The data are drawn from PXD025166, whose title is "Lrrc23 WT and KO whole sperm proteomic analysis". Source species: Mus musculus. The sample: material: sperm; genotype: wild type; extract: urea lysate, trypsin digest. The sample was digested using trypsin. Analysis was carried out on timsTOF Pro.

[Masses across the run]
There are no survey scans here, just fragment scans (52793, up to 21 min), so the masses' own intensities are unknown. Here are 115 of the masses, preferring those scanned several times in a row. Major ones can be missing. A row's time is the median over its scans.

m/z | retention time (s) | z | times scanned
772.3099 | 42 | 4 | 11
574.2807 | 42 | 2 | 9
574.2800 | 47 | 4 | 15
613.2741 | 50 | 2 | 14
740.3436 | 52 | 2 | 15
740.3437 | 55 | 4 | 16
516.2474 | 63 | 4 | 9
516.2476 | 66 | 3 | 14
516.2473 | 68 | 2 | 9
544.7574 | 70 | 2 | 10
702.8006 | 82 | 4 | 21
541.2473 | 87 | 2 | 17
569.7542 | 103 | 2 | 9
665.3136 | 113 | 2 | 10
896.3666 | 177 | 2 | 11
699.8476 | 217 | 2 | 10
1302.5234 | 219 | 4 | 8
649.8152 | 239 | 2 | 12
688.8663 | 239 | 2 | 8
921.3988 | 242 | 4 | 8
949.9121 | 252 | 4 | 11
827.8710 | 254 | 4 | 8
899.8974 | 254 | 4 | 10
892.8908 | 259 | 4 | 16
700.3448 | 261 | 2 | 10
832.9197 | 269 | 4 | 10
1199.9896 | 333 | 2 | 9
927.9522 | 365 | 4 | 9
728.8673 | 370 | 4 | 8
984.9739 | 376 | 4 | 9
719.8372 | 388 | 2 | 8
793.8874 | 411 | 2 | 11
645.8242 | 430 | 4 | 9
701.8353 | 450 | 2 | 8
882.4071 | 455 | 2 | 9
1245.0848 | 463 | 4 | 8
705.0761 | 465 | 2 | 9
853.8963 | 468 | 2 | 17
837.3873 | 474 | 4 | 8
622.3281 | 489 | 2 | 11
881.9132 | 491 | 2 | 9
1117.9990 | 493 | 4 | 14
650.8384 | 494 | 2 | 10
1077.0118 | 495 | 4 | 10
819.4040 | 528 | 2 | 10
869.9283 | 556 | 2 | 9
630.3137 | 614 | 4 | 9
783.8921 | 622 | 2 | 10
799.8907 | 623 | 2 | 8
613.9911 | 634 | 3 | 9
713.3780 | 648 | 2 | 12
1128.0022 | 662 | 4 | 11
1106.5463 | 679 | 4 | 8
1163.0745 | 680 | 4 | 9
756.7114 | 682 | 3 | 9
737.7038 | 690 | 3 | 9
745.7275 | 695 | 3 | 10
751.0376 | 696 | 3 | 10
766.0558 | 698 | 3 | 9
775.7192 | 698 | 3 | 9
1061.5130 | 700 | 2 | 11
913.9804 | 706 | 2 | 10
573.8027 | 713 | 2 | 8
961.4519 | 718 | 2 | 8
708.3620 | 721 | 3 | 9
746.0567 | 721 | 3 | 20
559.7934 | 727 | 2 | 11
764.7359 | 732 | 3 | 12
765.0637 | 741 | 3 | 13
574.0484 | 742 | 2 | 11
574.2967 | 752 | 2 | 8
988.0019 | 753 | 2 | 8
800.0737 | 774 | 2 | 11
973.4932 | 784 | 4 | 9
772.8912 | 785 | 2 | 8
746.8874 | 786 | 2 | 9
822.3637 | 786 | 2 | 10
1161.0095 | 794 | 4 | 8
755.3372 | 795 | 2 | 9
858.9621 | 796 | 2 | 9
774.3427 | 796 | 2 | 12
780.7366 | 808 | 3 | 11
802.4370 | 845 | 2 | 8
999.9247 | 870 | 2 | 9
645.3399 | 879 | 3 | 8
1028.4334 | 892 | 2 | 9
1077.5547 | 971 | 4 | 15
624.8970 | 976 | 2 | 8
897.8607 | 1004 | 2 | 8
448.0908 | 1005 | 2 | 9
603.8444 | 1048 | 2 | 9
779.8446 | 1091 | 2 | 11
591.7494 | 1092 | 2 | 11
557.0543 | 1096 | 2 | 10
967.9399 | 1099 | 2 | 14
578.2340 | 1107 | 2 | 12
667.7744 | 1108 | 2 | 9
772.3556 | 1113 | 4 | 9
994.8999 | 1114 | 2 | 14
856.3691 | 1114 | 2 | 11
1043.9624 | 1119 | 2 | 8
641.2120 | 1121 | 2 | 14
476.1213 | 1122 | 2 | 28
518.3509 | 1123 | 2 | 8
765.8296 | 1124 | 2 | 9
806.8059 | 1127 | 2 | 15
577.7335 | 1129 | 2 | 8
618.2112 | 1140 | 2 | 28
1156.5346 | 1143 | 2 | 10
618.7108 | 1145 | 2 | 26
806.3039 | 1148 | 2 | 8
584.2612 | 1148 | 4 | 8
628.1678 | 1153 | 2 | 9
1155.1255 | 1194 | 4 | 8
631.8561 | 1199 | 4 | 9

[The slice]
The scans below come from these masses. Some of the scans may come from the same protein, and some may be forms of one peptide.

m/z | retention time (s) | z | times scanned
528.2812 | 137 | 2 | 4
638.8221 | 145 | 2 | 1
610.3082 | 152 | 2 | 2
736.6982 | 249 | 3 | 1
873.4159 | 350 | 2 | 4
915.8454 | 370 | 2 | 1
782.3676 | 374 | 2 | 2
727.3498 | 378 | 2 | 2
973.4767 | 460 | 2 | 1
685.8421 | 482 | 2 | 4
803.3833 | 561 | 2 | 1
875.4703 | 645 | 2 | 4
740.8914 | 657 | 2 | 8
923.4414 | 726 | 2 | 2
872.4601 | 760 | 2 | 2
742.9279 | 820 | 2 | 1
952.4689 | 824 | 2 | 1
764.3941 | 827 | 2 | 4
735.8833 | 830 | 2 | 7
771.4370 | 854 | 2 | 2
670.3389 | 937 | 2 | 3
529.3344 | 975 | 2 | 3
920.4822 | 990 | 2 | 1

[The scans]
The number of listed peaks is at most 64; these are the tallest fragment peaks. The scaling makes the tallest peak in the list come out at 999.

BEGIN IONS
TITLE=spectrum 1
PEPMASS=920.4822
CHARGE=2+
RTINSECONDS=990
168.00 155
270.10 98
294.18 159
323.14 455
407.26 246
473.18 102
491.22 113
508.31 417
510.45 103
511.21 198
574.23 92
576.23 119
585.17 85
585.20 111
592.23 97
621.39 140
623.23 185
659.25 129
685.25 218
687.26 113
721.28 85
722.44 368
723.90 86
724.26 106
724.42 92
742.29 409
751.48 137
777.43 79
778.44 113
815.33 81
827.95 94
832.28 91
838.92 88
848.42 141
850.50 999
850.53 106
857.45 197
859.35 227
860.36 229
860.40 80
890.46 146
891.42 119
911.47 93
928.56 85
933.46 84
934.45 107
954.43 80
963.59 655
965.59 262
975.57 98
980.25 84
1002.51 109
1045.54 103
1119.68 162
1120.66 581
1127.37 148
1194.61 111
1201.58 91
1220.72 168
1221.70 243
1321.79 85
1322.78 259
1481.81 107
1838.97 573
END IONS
Best candidate: [+57.0215]-ETAC[+57.0215]TTGVLQTLTLFK
Match probability: 55%
Other possibilities: E[+57.0215]TAC[+57.0215]TTGVLQTLTLFK (15%)
The fragments leave the site open.
Annotation for the first candidate: 294.18 = y2 | 407.26 = y3 | 508.31 = y4 | 621.39 = y5 | 722.44 = y6 | 850.50 = y7 | 963.59 = y8 | 1119.68 = y10 | 1220.72 = y11 | 1321.79 = y12 | 1481.81 = y13 | 721.28 = b6 | 270.10 = b2-H2O | 859.35 = b8-H2O | 911.47 = p-H2O++

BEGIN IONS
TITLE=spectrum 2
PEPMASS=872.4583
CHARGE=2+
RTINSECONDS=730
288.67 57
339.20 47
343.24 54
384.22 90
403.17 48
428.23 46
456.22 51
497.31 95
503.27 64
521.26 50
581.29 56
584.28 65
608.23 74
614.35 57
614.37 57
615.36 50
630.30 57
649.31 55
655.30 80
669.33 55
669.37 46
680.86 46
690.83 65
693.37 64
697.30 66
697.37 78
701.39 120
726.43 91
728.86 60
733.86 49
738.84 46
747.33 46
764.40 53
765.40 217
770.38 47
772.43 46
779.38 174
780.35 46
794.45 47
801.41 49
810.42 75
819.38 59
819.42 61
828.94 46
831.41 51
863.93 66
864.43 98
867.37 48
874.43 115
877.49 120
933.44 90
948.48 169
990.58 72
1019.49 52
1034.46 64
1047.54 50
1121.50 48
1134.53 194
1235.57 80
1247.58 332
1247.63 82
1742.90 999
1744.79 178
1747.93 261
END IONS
Best candidate: ALQALIDSC[+57.0215]ASPASLAR
Match probability: 90%
Annotation: 701.39 = y7 | 772.43 = y8 | 1019.49 = y10 | 1134.53 = y11 | 1247.63 = y12 | 384.22 = b4 | 497.31 = b5 | 794.45 = b8-H2O | 863.93 = p-NH3++ | 864.43 = p-NH3++ iso1

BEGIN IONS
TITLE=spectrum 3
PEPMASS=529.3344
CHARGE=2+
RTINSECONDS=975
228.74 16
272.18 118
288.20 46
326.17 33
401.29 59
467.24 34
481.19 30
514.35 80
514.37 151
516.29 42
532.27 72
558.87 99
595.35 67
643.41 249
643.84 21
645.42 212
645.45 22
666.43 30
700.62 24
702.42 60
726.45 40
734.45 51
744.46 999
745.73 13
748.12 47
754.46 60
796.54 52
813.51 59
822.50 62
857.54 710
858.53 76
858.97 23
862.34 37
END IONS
Best candidate: SLLTELILR
Match probability: 99%
Annotation: 288.20 = y2 | 401.29 = y3 | 514.37 = y4 | 643.41 = y5 | 744.46 = y6 | 857.54 = y7 | 726.45 = y6-H2O

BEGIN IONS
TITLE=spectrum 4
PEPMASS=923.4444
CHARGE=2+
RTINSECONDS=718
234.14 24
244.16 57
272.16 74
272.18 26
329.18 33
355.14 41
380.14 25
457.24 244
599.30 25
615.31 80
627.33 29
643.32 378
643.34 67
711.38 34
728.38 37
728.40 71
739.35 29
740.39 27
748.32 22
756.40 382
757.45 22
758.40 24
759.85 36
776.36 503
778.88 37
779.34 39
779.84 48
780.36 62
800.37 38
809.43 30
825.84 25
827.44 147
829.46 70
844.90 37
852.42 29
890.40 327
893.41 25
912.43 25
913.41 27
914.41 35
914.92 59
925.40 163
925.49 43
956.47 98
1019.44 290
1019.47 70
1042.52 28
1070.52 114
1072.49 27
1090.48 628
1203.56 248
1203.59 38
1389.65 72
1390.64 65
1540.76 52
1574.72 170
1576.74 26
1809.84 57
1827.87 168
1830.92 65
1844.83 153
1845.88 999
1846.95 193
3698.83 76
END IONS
Best candidate: [+57.0215]-TLGQWIAENPDC[+57.0215]LGSK
Match probability: 75%
Annotation: 234.14 = y2 | 776.36 = y7 | 890.40 = y8 | 1019.44 = y9 | 1090.48 = y10 | 1203.56 = y11 | 1389.65 = y12 | 1574.72 = y14 | 272.16 = b2 | 329.18 = b3 | 457.24 = b4 | 643.32 = b5 | 756.40 = b6 | 827.44 = b7 | 956.47 = b8 | 1070.52 = b9 | 779.34 = y14-NH3++ | 809.43 = b7-H2O | 244.16 = a2 | 1042.52 = a9 | 914.92 = p-NH3++ | 1845.88 = p

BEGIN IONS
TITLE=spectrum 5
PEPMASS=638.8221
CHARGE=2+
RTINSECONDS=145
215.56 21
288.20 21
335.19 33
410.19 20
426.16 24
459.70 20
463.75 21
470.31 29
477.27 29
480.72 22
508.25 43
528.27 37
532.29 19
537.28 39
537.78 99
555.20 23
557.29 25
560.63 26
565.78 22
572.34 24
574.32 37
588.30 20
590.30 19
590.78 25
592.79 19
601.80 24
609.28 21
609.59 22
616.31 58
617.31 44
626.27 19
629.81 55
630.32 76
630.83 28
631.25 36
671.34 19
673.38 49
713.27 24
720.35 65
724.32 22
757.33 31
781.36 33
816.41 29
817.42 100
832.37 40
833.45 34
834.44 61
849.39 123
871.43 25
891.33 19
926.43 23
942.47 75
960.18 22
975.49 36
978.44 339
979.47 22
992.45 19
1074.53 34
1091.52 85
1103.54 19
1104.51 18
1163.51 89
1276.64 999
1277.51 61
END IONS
Best candidate: [+57.0215]-KLEENEAASTK
Match probability: 75%
Other possibilities: K[+57.0215]LEENEAASTK (15%)
The fragments leave the site open.
Annotation for the first candidate: 335.19 = y3 | 477.27 = y5 | 720.35 = y7 | 849.39 = y8 | 978.44 = y9 | 1091.52 = y10 | 557.29 = b4 | 671.34 = b5 | 871.43 = b7 | 942.47 = b8 | 588.30 = y6-H2O | 832.37 = y8-NH3 | 480.72 = y9-H2O++ | 629.81 = p-H2O++ | 630.32 = p-NH3++ | 1276.64 = p

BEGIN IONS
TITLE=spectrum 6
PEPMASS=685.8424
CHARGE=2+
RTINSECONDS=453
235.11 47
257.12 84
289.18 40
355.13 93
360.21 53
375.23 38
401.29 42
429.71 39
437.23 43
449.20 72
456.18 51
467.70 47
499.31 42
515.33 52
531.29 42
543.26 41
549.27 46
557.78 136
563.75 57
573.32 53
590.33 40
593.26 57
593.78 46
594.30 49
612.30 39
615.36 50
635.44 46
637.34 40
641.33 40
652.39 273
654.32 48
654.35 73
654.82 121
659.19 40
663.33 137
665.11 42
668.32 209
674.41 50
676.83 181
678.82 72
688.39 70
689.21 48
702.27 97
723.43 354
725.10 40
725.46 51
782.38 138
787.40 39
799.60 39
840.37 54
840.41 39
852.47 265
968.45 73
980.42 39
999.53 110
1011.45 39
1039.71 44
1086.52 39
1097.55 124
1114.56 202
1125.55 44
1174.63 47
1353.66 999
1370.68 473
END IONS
Best candidate: [+57.0215]-QADFEAHNILR
Match probability: 55%
Annotation: 401.29 = y3 | 515.33 = y4 | 652.39 = y5 | 723.43 = y6 | 852.47 = y7 | 999.53 = y8 | 1114.56 = y9 | 557.78 = y9++ | 257.12 = b2 | 1097.55 = y9-NH3 | 549.27 = y9-NH3++ | 355.13 = b3-NH3 | 702.27 = b6-NH3 | 676.83 = p-H2O++

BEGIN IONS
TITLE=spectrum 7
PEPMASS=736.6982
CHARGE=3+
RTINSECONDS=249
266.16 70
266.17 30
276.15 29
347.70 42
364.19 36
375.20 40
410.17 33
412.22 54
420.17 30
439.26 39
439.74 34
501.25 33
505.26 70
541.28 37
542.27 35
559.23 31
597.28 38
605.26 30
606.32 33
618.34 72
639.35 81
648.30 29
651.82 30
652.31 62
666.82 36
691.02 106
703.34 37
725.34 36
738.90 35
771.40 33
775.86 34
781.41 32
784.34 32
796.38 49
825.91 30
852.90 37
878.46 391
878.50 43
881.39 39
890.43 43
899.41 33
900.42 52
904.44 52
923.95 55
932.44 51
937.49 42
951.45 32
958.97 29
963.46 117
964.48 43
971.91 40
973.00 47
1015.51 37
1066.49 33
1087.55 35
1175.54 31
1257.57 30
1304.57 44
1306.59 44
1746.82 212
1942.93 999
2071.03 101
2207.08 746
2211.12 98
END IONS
Best candidate: HKPVTNQVEC[+57.0215]HPYLTQEK
Match probability: 99%
Annotation: 276.15 = y2 | 505.26 = y4 | 618.34 = y5 | 781.41 = y6 | 878.46 = y7 | 439.74 = y7++ | 1015.51 = y8 | 1175.54 = y9 | 1304.57 = y10 | 1746.82 = y14 | 1942.93 = y16 | 2071.03 = y17 | 266.16 = b2 | 597.28 = b10++ | 963.46 = y16-NH3++ | 412.22 = internal PVTN | 639.35 = internal PVTNQV

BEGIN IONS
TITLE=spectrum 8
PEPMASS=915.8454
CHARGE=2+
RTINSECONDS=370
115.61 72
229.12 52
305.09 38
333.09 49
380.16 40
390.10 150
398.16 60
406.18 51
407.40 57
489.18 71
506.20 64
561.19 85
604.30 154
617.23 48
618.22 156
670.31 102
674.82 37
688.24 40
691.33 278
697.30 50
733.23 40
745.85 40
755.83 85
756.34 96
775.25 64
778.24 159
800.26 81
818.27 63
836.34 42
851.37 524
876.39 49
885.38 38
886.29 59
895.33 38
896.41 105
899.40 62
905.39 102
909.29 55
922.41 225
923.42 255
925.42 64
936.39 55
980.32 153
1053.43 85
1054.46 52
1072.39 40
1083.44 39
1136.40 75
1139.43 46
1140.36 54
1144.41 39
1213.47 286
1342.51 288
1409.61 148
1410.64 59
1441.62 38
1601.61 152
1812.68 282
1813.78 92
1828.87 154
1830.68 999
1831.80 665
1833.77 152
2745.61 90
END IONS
Best candidate: [+57.0215]-GDC[+57.0215]VEC[+57.0215]MAC[+57.0215]SDNTVR
Match probability: 70%
Annotation: 604.30 = y5 | 691.33 = y6 | 851.37 = y7 | 922.41 = y8 | 1053.43 = y9 | 1213.47 = y10 | 1342.51 = y11 | 1601.61 = y13 | 390.10 = b3 | 489.18 = b4 | 618.22 = b5 | 778.24 = b6 | 909.29 = b7 | 980.32 = b8 | 1140.36 = b9 | 905.39 = y8-NH3 | 1830.68 = p | 923.42 = y8 iso1

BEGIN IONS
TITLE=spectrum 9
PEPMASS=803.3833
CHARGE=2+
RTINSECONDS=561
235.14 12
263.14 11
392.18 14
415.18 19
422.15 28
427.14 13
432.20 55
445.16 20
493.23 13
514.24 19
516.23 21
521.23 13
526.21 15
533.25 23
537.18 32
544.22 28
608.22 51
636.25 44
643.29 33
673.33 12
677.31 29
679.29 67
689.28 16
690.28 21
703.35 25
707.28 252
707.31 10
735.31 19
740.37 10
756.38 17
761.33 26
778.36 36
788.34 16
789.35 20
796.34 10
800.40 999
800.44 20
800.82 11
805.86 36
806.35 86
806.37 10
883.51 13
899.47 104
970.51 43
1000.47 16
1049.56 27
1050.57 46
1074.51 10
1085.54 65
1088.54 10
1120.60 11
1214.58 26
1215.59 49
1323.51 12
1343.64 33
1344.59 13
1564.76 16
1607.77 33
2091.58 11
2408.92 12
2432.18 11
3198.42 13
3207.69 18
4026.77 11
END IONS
Best candidate: VYEEDAVPGLTPC[+57.0215]R
Match probability: 99%
Annotation: 432.20 = y3 | 533.25 = y4 | 703.35 = y6 | 800.40 = y7 | 899.47 = y8 | 970.51 = y9 | 1085.54 = y10 | 1214.58 = y11 | 263.14 = b2 | 392.18 = b3 | 521.23 = b4 | 636.25 = b5 | 707.28 = b6 | 806.35 = b7 | 415.18 = y3-NH3 | 689.28 = b6-H2O | 788.34 = b7-H2O | 235.14 = a2 | 679.29 = a6 | 422.15 = internal YEE | 537.18 = internal YEED

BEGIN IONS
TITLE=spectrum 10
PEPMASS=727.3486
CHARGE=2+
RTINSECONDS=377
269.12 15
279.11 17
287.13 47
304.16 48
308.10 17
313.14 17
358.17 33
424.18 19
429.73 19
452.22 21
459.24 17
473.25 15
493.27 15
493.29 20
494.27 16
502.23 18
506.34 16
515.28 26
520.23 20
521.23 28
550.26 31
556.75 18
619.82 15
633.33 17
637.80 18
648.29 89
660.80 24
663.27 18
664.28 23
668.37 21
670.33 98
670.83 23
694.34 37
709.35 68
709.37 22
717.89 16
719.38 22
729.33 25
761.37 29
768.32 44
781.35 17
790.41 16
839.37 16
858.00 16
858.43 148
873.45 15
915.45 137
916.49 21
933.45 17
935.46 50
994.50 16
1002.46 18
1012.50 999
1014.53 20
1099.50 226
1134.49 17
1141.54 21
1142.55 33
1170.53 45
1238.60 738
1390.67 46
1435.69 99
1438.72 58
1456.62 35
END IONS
Best candidate: [+57.0215]-GTPEPGPLGATDER
Match probability: 85%
Annotation: 304.16 = y2 | 520.23 = y4 | 648.29 = y6 | 761.37 = y7 | 858.43 = y8 | 915.45 = y9 | 1012.50 = y10 | 1141.54 = y11 | 1238.60 = y12 | 670.33 = y13++ | 313.14 = b3 | 287.13 = y2-NH3 | 502.23 = y4-H2O | 994.50 = y10-H2O | 424.18 = b4-H2O | 521.23 = b5-H2O | 493.27 = internal PGPLGA

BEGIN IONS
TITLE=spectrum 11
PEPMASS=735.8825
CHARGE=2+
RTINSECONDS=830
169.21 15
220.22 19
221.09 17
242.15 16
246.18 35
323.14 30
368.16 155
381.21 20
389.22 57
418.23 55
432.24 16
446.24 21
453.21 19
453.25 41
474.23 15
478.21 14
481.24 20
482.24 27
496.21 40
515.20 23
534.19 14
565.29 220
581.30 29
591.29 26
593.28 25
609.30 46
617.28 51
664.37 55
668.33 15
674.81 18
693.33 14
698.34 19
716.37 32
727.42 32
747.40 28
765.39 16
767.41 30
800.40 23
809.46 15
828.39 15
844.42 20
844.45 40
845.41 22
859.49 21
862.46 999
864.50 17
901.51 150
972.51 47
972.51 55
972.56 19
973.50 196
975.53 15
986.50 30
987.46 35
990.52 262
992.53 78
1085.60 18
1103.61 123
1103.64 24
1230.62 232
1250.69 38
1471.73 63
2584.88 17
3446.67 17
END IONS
Best candidate: GYFIQPTVFGDVK
Match probability: 99%
Annotation: 246.18 = y2 | 418.23 = y4 | 565.29 = y5 | 664.37 = y6 | 862.46 = y8 | 990.52 = y9 | 1103.61 = y10 | 1250.69 = y11 | 221.09 = b2 | 368.16 = b3 | 481.24 = b4 | 609.30 = b5 | 747.40 = y7-H2O | 844.45 = y8-H2O | 972.51 = y9-H2O | 973.50 = y9-NH3 | 1085.60 = y10-H2O | 591.29 = b5-H2O | 453.25 = a4 | 389.22 = internal FIQ

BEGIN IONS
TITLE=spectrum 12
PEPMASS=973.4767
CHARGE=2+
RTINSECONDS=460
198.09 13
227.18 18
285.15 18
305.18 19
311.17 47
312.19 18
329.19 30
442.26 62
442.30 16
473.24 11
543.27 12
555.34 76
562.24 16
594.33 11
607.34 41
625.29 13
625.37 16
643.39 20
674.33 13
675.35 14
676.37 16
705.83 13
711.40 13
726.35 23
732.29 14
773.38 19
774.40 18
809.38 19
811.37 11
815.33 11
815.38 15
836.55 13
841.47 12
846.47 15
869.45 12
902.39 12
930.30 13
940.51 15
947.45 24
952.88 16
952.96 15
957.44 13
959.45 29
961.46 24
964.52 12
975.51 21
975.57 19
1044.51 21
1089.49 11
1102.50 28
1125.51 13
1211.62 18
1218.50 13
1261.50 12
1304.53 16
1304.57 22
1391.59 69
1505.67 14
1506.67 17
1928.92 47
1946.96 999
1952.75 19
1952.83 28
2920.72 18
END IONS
Best candidate: [+57.0215]-GTILISSEEGETEANNPK
Match probability: 40%
Annotation: 773.38 = y7 | 959.45 = y9 | 1304.57 = y12 | 1391.59 = y13 | 809.38 = y15++ | 329.19 = b3 | 442.26 = b4 | 555.34 = b5 | 1044.51 = b10 | 198.09 = b2-H2O | 311.17 = b3-H2O | 711.40 = b7-H2O

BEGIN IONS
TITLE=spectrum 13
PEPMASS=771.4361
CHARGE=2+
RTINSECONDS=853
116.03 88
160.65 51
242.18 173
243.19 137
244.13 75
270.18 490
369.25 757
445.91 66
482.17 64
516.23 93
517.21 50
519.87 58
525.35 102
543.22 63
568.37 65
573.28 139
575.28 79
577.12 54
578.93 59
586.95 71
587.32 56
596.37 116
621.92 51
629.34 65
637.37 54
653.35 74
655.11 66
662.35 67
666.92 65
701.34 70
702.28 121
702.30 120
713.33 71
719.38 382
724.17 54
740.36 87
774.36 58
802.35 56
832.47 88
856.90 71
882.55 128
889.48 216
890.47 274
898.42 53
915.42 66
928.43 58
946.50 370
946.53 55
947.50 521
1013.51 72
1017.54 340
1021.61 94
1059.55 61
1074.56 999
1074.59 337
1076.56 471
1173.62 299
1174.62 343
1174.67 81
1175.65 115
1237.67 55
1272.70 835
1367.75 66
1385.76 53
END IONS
Best candidate: [+57.0215]-VLVVGAGGIGC[+57.0215]ELLK
Match probability: 75%
Annotation: 662.35 = y5 | 719.38 = y6 | 832.47 = y7 | 889.48 = y8 | 946.50 = y9 | 1017.54 = y10 | 1074.56 = y11 | 1173.62 = y12 | 587.32 = y12++ | 1272.70 = y13 | 1385.76 = y14 | 270.18 = b2 | 369.25 = b3 | 525.35 = b5 | 596.37 = b6 | 1367.75 = y14-H2O | 242.18 = a2 | 1174.62 = y12 iso1

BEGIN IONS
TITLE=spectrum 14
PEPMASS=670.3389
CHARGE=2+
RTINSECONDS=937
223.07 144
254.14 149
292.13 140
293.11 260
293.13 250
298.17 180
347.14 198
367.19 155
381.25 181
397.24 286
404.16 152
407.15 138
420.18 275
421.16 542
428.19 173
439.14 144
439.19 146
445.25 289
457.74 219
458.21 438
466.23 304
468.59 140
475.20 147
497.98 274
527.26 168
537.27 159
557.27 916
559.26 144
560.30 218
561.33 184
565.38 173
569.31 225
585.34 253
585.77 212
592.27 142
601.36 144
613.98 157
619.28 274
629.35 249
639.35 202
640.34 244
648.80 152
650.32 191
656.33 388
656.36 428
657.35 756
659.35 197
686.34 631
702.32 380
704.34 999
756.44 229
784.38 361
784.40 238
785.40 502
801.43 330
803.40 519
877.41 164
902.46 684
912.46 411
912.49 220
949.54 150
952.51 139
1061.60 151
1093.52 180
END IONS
Best candidate: VFPLSC[+57.0215]VVQQY
Match probability: 65%
Annotation: 537.27 = y4 | 1093.52 = y9 | 704.34 = b6 | 803.40 = b7 | 902.46 = b8 | 292.13 = y2-H2O | 293.11 = y2-NH3 | 420.18 = y3-H2O | 686.34 = b6-H2O | 785.40 = b7-H2O | 656.33 = internal PLSC[+57.0215]VV

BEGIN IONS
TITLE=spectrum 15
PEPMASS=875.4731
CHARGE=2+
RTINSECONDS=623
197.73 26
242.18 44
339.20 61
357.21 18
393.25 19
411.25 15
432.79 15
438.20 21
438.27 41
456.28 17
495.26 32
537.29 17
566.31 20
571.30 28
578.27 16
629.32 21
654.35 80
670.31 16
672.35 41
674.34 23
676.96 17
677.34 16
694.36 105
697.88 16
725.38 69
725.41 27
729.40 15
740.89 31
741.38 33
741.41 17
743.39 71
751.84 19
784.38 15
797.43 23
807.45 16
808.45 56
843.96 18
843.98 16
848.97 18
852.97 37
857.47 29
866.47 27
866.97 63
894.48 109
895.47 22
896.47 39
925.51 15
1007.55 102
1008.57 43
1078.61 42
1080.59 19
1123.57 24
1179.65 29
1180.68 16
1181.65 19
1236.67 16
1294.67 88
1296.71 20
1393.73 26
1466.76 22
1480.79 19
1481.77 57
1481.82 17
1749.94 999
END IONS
Best candidate: [+57.0215]-VLSVDTALSIQAHPNK
Match probability: 90%
Annotation: 495.26 = y4 | 566.31 = y5 | 694.36 = y6 | 807.45 = y7 | 894.48 = y8 | 1007.55 = y9 | 1078.61 = y10 | 1179.65 = y11 | 1294.67 = y12 | 1393.73 = y13 | 1480.79 = y14 | 740.89 = y14++ | 797.43 = y15++ | 357.21 = b3 | 456.28 = b4 | 571.30 = b5 | 672.35 = b6 | 743.39 = b7 | 677.34 = y6-NH3 | 339.20 = b3-H2O | 438.27 = b4-H2O | 654.35 = b6-H2O | 725.38 = b7-H2O | 925.51 = b9-H2O | 242.18 = a2 | 866.47 = p-H2O++ | 866.97 = p-NH3++ | 1749.94 = p | 741.38 = y14++ iso1

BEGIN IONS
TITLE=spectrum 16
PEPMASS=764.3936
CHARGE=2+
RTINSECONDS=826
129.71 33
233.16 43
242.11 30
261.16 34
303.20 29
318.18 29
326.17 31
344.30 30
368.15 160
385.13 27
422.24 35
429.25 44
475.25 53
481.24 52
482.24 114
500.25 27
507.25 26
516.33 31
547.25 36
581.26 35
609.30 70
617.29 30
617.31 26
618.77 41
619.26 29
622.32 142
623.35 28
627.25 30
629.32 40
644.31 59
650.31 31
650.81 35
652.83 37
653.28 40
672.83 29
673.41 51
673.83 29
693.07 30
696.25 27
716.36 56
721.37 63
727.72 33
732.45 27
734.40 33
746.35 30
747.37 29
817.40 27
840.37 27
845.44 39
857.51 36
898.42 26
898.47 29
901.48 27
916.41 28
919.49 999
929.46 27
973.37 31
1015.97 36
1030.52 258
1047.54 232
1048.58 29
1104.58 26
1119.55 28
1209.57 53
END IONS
Best candidate: GYFIQPTVFGD[+57.0215]VK
Match probability: 25%
Other possibilities: GYFIQPTVFGDVK[+57.0215] (10%)
The fragments leave the site open.
Annotation for the first candidate: 475.25 = y4 | 622.32 = y5 | 721.37 = y6 | 919.49 = y8 | 1047.54 = y9 | 368.15 = b3 | 481.24 = b4 | 609.30 = b5 | 901.48 = y8-H2O | 1030.52 = y9-NH3

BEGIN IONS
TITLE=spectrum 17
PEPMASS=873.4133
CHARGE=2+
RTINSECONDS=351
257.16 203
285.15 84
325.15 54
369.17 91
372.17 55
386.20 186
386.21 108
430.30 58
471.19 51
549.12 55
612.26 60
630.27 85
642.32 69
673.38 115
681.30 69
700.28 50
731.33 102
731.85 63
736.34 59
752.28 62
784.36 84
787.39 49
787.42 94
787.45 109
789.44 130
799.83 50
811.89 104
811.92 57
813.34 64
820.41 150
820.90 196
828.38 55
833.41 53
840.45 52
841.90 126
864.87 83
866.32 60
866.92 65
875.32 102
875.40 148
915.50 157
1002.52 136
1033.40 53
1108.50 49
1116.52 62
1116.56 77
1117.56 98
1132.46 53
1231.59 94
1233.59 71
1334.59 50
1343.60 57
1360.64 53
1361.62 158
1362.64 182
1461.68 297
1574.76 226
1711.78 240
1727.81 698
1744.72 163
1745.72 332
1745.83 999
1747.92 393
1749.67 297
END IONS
Best candidate: [+57.0215]-NLTEDNSQNQDVIAK
Match probability: 85%
Annotation: 430.30 = y4 | 673.38 = y6 | 787.42 = y7 | 915.50 = y8 | 1002.52 = y9 | 1116.56 = y10 | 1231.59 = y11 | 1360.64 = y12 | 1461.68 = y13 | 731.33 = y13++ | 1574.76 = y14 | 285.15 = b2 | 386.20 = b3 | 630.27 = b5 | 1343.60 = y12-NH3 | 369.17 = b3-NH3 | 612.26 = b5-H2O | 813.34 = b7-H2O | 257.16 = a2 | 1745.83 = p | 1117.56 = y10 iso1

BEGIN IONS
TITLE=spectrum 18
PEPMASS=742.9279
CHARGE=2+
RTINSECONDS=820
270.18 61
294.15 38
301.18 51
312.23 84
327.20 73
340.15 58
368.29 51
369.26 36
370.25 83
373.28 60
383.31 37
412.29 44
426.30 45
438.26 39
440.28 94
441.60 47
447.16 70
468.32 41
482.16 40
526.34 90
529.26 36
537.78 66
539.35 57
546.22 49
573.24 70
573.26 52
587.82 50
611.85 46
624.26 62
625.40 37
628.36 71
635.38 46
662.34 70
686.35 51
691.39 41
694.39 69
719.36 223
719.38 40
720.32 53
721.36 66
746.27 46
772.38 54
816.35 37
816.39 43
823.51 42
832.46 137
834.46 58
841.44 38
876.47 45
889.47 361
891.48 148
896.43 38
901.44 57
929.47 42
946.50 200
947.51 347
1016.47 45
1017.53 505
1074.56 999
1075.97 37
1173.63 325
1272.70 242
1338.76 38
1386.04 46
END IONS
Best candidate: VLVVGAGGIGC[+57.0215]ELLK
Match probability: 99%
Annotation: 373.28 = y3 | 662.34 = y5 | 719.38 = y6 | 832.46 = y7 | 889.47 = y8 | 946.50 = y9 | 1017.53 = y10 | 1074.56 = y11 | 537.78 = y11++ | 1173.63 = y12 | 1272.70 = y13 | 312.23 = b3 | 468.32 = b5 | 539.35 = b6 | 823.51 = b10 | 1338.76 = b14 | 929.47 = y9-NH3 | 529.26 = y11-NH3++ | 635.38 = b8-H2O | 327.20 = internal VVGA

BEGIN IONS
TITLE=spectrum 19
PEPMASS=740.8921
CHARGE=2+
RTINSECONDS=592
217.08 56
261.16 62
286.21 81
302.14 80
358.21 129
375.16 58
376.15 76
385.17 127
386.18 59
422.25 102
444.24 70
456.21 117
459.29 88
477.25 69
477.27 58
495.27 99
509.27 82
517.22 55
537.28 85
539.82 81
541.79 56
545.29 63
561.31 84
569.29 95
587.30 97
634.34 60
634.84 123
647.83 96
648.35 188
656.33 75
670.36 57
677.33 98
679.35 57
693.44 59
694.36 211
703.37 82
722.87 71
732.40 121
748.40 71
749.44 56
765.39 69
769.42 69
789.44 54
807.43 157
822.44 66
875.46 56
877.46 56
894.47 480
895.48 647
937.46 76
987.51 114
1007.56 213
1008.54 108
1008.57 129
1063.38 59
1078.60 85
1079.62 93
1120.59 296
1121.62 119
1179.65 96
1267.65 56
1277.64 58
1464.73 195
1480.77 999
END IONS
Compared with scan 15, the neutral mass is about 269.16 Da lighter. The peaks in common include that scan's y4, y6, y7, y8, y9, y10 and y11. Shifted by that mass: that scan's b5 to 302.14 (b3 here).
Best candidate: SVDTALSIQAHPNK
Match probability: 99%
Annotation: 261.16 = y2 | 358.21 = y3 | 495.27 = y4 | 694.36 = y6 | 807.43 = y7 | 894.47 = y8 | 1007.56 = y9 | 1078.60 = y10 | 1179.65 = y11 | 302.14 = b3 | 587.30 = b6 | 477.25 = y4-H2O | 677.33 = y6-NH3 | 877.46 = y8-NH3 | 1277.64 = y12-NH3 | 385.17 = b4-H2O | 456.21 = b5-H2O | 569.29 = b6-H2O | 656.33 = b7-H2O | 769.42 = b8-H2O | 1480.77 = p

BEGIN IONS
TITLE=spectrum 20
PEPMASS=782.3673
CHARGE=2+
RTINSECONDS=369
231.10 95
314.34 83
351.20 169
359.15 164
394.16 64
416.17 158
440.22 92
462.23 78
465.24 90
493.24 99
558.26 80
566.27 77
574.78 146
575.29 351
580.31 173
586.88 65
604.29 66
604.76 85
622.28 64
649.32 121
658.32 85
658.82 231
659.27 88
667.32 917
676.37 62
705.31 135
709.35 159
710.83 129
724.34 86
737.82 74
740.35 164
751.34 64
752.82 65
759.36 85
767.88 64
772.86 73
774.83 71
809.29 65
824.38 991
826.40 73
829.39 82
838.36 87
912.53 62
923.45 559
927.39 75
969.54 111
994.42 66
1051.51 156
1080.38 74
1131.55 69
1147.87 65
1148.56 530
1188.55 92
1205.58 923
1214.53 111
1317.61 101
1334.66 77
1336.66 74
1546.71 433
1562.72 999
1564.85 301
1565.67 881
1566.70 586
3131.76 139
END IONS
Best candidate: no peptide assigned

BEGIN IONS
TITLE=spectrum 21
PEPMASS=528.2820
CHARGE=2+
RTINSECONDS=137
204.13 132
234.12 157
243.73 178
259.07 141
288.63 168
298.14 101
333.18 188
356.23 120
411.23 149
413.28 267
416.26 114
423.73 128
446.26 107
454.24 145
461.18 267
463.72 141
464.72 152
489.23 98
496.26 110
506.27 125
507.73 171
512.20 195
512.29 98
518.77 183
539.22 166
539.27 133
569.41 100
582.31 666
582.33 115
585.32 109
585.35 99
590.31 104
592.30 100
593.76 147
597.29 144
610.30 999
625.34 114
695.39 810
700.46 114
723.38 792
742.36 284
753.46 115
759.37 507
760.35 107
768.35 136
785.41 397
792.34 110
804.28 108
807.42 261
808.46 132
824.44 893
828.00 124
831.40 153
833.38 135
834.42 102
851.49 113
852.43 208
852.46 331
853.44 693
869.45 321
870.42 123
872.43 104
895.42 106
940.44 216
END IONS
Best candidate: none found

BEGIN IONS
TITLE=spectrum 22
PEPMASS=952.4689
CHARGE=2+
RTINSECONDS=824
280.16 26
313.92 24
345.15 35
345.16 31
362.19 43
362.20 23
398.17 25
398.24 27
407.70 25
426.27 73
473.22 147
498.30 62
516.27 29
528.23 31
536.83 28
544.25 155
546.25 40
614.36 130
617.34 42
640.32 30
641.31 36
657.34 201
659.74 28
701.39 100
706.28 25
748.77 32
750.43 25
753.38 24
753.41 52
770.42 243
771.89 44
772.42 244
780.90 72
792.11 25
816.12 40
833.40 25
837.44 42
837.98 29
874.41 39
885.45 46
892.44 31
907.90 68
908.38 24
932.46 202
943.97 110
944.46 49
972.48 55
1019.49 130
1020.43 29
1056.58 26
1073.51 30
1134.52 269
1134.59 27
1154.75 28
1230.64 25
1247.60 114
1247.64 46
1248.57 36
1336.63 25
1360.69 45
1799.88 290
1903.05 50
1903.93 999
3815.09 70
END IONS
Compared with scan 2, this peptide measures about 160.02 Da heavier. Shared peaks include that scan's y7, y8, y10, y11 and y12. Shifted by that mass: that scan's b4 to 544.25 (b5 here), b5 to 657.34 (b6 here).
Best candidate: C[+57.0215]ALQALIDSC[+57.0215]ASPASLAR
Match probability: 99%
Annotation: 614.36 = y6 | 701.39 = y7 | 772.42 = y8 | 932.46 = y9 | 1019.49 = y10 | 1134.52 = y11 | 1247.60 = y12 | 1360.69 = y13 | 345.16 = b3 | 473.22 = b4 | 544.25 = b5 | 657.34 = b6 | 770.42 = b7 | 885.45 = b8 | 972.48 = b9 | 640.32 = b6-NH3 | 1903.93 = p | 426.27 = internal LQAL

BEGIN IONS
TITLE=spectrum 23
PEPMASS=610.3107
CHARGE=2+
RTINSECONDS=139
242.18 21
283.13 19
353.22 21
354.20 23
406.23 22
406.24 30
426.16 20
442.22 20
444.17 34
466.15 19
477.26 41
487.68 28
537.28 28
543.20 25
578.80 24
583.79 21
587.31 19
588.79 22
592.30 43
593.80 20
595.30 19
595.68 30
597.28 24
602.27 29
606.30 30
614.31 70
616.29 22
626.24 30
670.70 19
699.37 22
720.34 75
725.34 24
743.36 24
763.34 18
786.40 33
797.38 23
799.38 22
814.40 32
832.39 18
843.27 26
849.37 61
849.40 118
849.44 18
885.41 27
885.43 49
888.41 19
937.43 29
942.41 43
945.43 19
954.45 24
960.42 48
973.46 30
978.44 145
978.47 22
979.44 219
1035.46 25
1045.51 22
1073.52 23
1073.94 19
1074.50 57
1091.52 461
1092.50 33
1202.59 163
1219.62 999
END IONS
Best candidate: KLEENEAASTK
Match probability: 99%
Annotation: 406.23 = y4 | 477.26 = y5 | 606.30 = y6 | 720.34 = y7 | 849.40 = y8 | 978.44 = y9 | 1091.52 = y10 | 242.18 = b2 | 614.31 = b5 | 743.36 = b6 | 814.40 = b7 | 885.43 = b8 | 1073.52 = b10 | 960.42 = y9-H2O | 1074.50 = y10-NH3 | 353.22 = b3-H2O | 354.20 = b3-NH3 | 597.28 = b5-NH3 | 725.34 = b6-H2O | 797.38 = b7-NH3 | 954.45 = b9-H2O | 786.40 = a7 | 1045.51 = a10 | 1219.62 = p

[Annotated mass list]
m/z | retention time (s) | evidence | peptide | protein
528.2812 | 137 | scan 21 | no label | -
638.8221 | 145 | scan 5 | [+57.0215]-KLEENEAASTK (site uncertain) | Uba2
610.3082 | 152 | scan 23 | KLEENEAASTK | Uba2
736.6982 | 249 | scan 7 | HKPVTNQVEC[+57.0215]HPYLTQEK | Akr1b8
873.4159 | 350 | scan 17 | [+57.0215]-NLTEDNSQNQDVIAK | Atxn10
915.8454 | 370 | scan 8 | [+57.0215]-GDC[+57.0215]VEC[+57.0215]MAC[+57.0215]SDNTVR (uncertain) | Mpi, if the peptide is right
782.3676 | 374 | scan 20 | no label | -
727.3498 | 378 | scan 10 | [+57.0215]-GTPEPGPLGATDER | Dnpep
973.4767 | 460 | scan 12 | [+57.0215]-GTILISSEEGETEANNPK (only a guess) | Uba2, if the peptide is right
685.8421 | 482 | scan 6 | [+57.0215]-QADFEAHNILR (uncertain) | Gmps, if the peptide is right
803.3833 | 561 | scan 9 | VYEEDAVPGLTPC[+57.0215]R | Uqcrc1
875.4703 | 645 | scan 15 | [+57.0215]-VLSVDTALSIQAHPNK | Mpi
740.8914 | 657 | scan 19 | SVDTALSIQAHPNK | Mpi
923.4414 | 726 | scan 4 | [+57.0215]-TLGQWIAENPDC[+57.0215]LGSK (uncertain) | Mpi, if the peptide is right
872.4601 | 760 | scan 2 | ALQALIDSC[+57.0215]ASPASLAR | Dnpep
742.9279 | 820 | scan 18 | VLVVGAGGIGC[+57.0215]ELLK | Uba2
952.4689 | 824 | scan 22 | C[+57.0215]ALQALIDSC[+57.0215]ASPASLAR | Dnpep
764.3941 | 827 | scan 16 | GYFIQPTVFGD[+57.0215]VK (only a guess) | Aldh2, if the peptide is right
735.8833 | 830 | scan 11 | GYFIQPTVFGDVK | Aldh2
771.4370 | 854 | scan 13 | [+57.0215]-VLVVGAGGIGC[+57.0215]ELLK (uncertain) | Uba2, if the peptide is right
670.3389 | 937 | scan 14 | VFPLSC[+57.0215]VVQQY (uncertain) | Mpi, if the peptide is right
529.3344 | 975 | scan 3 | SLLTELILR | Dnpep
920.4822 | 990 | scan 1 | [+57.0215]-ETAC[+57.0215]TTGVLQTLTLFK (uncertain) | Dnpep, if the peptide is right

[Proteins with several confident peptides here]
- Scans 2, 3, 10 and 22: 4 peptides of Aspartyl aminopeptidase (Dnpep, Q9Z2W0). These scans cover residues 200-213, 269-286 and 311-319 of its 473 residues. Scan 1 may belong here too.
- Scans 5, 18 and 23: 2 peptides of SUMO-activating enzyme subunit 2 (Uba2, Q9Z1F9). These scans cover residues 20-34 and 611-621 of its 638 residues. Scans 12 and 13 may belong here too.
- Scans 15 and 19: 2 peptides of Mannose-6-phosphate isomerase (Mpi, Q924M7). These scans cover residues 100-115 of its 423 residues. Scans 4, 8 and 14 may belong here too.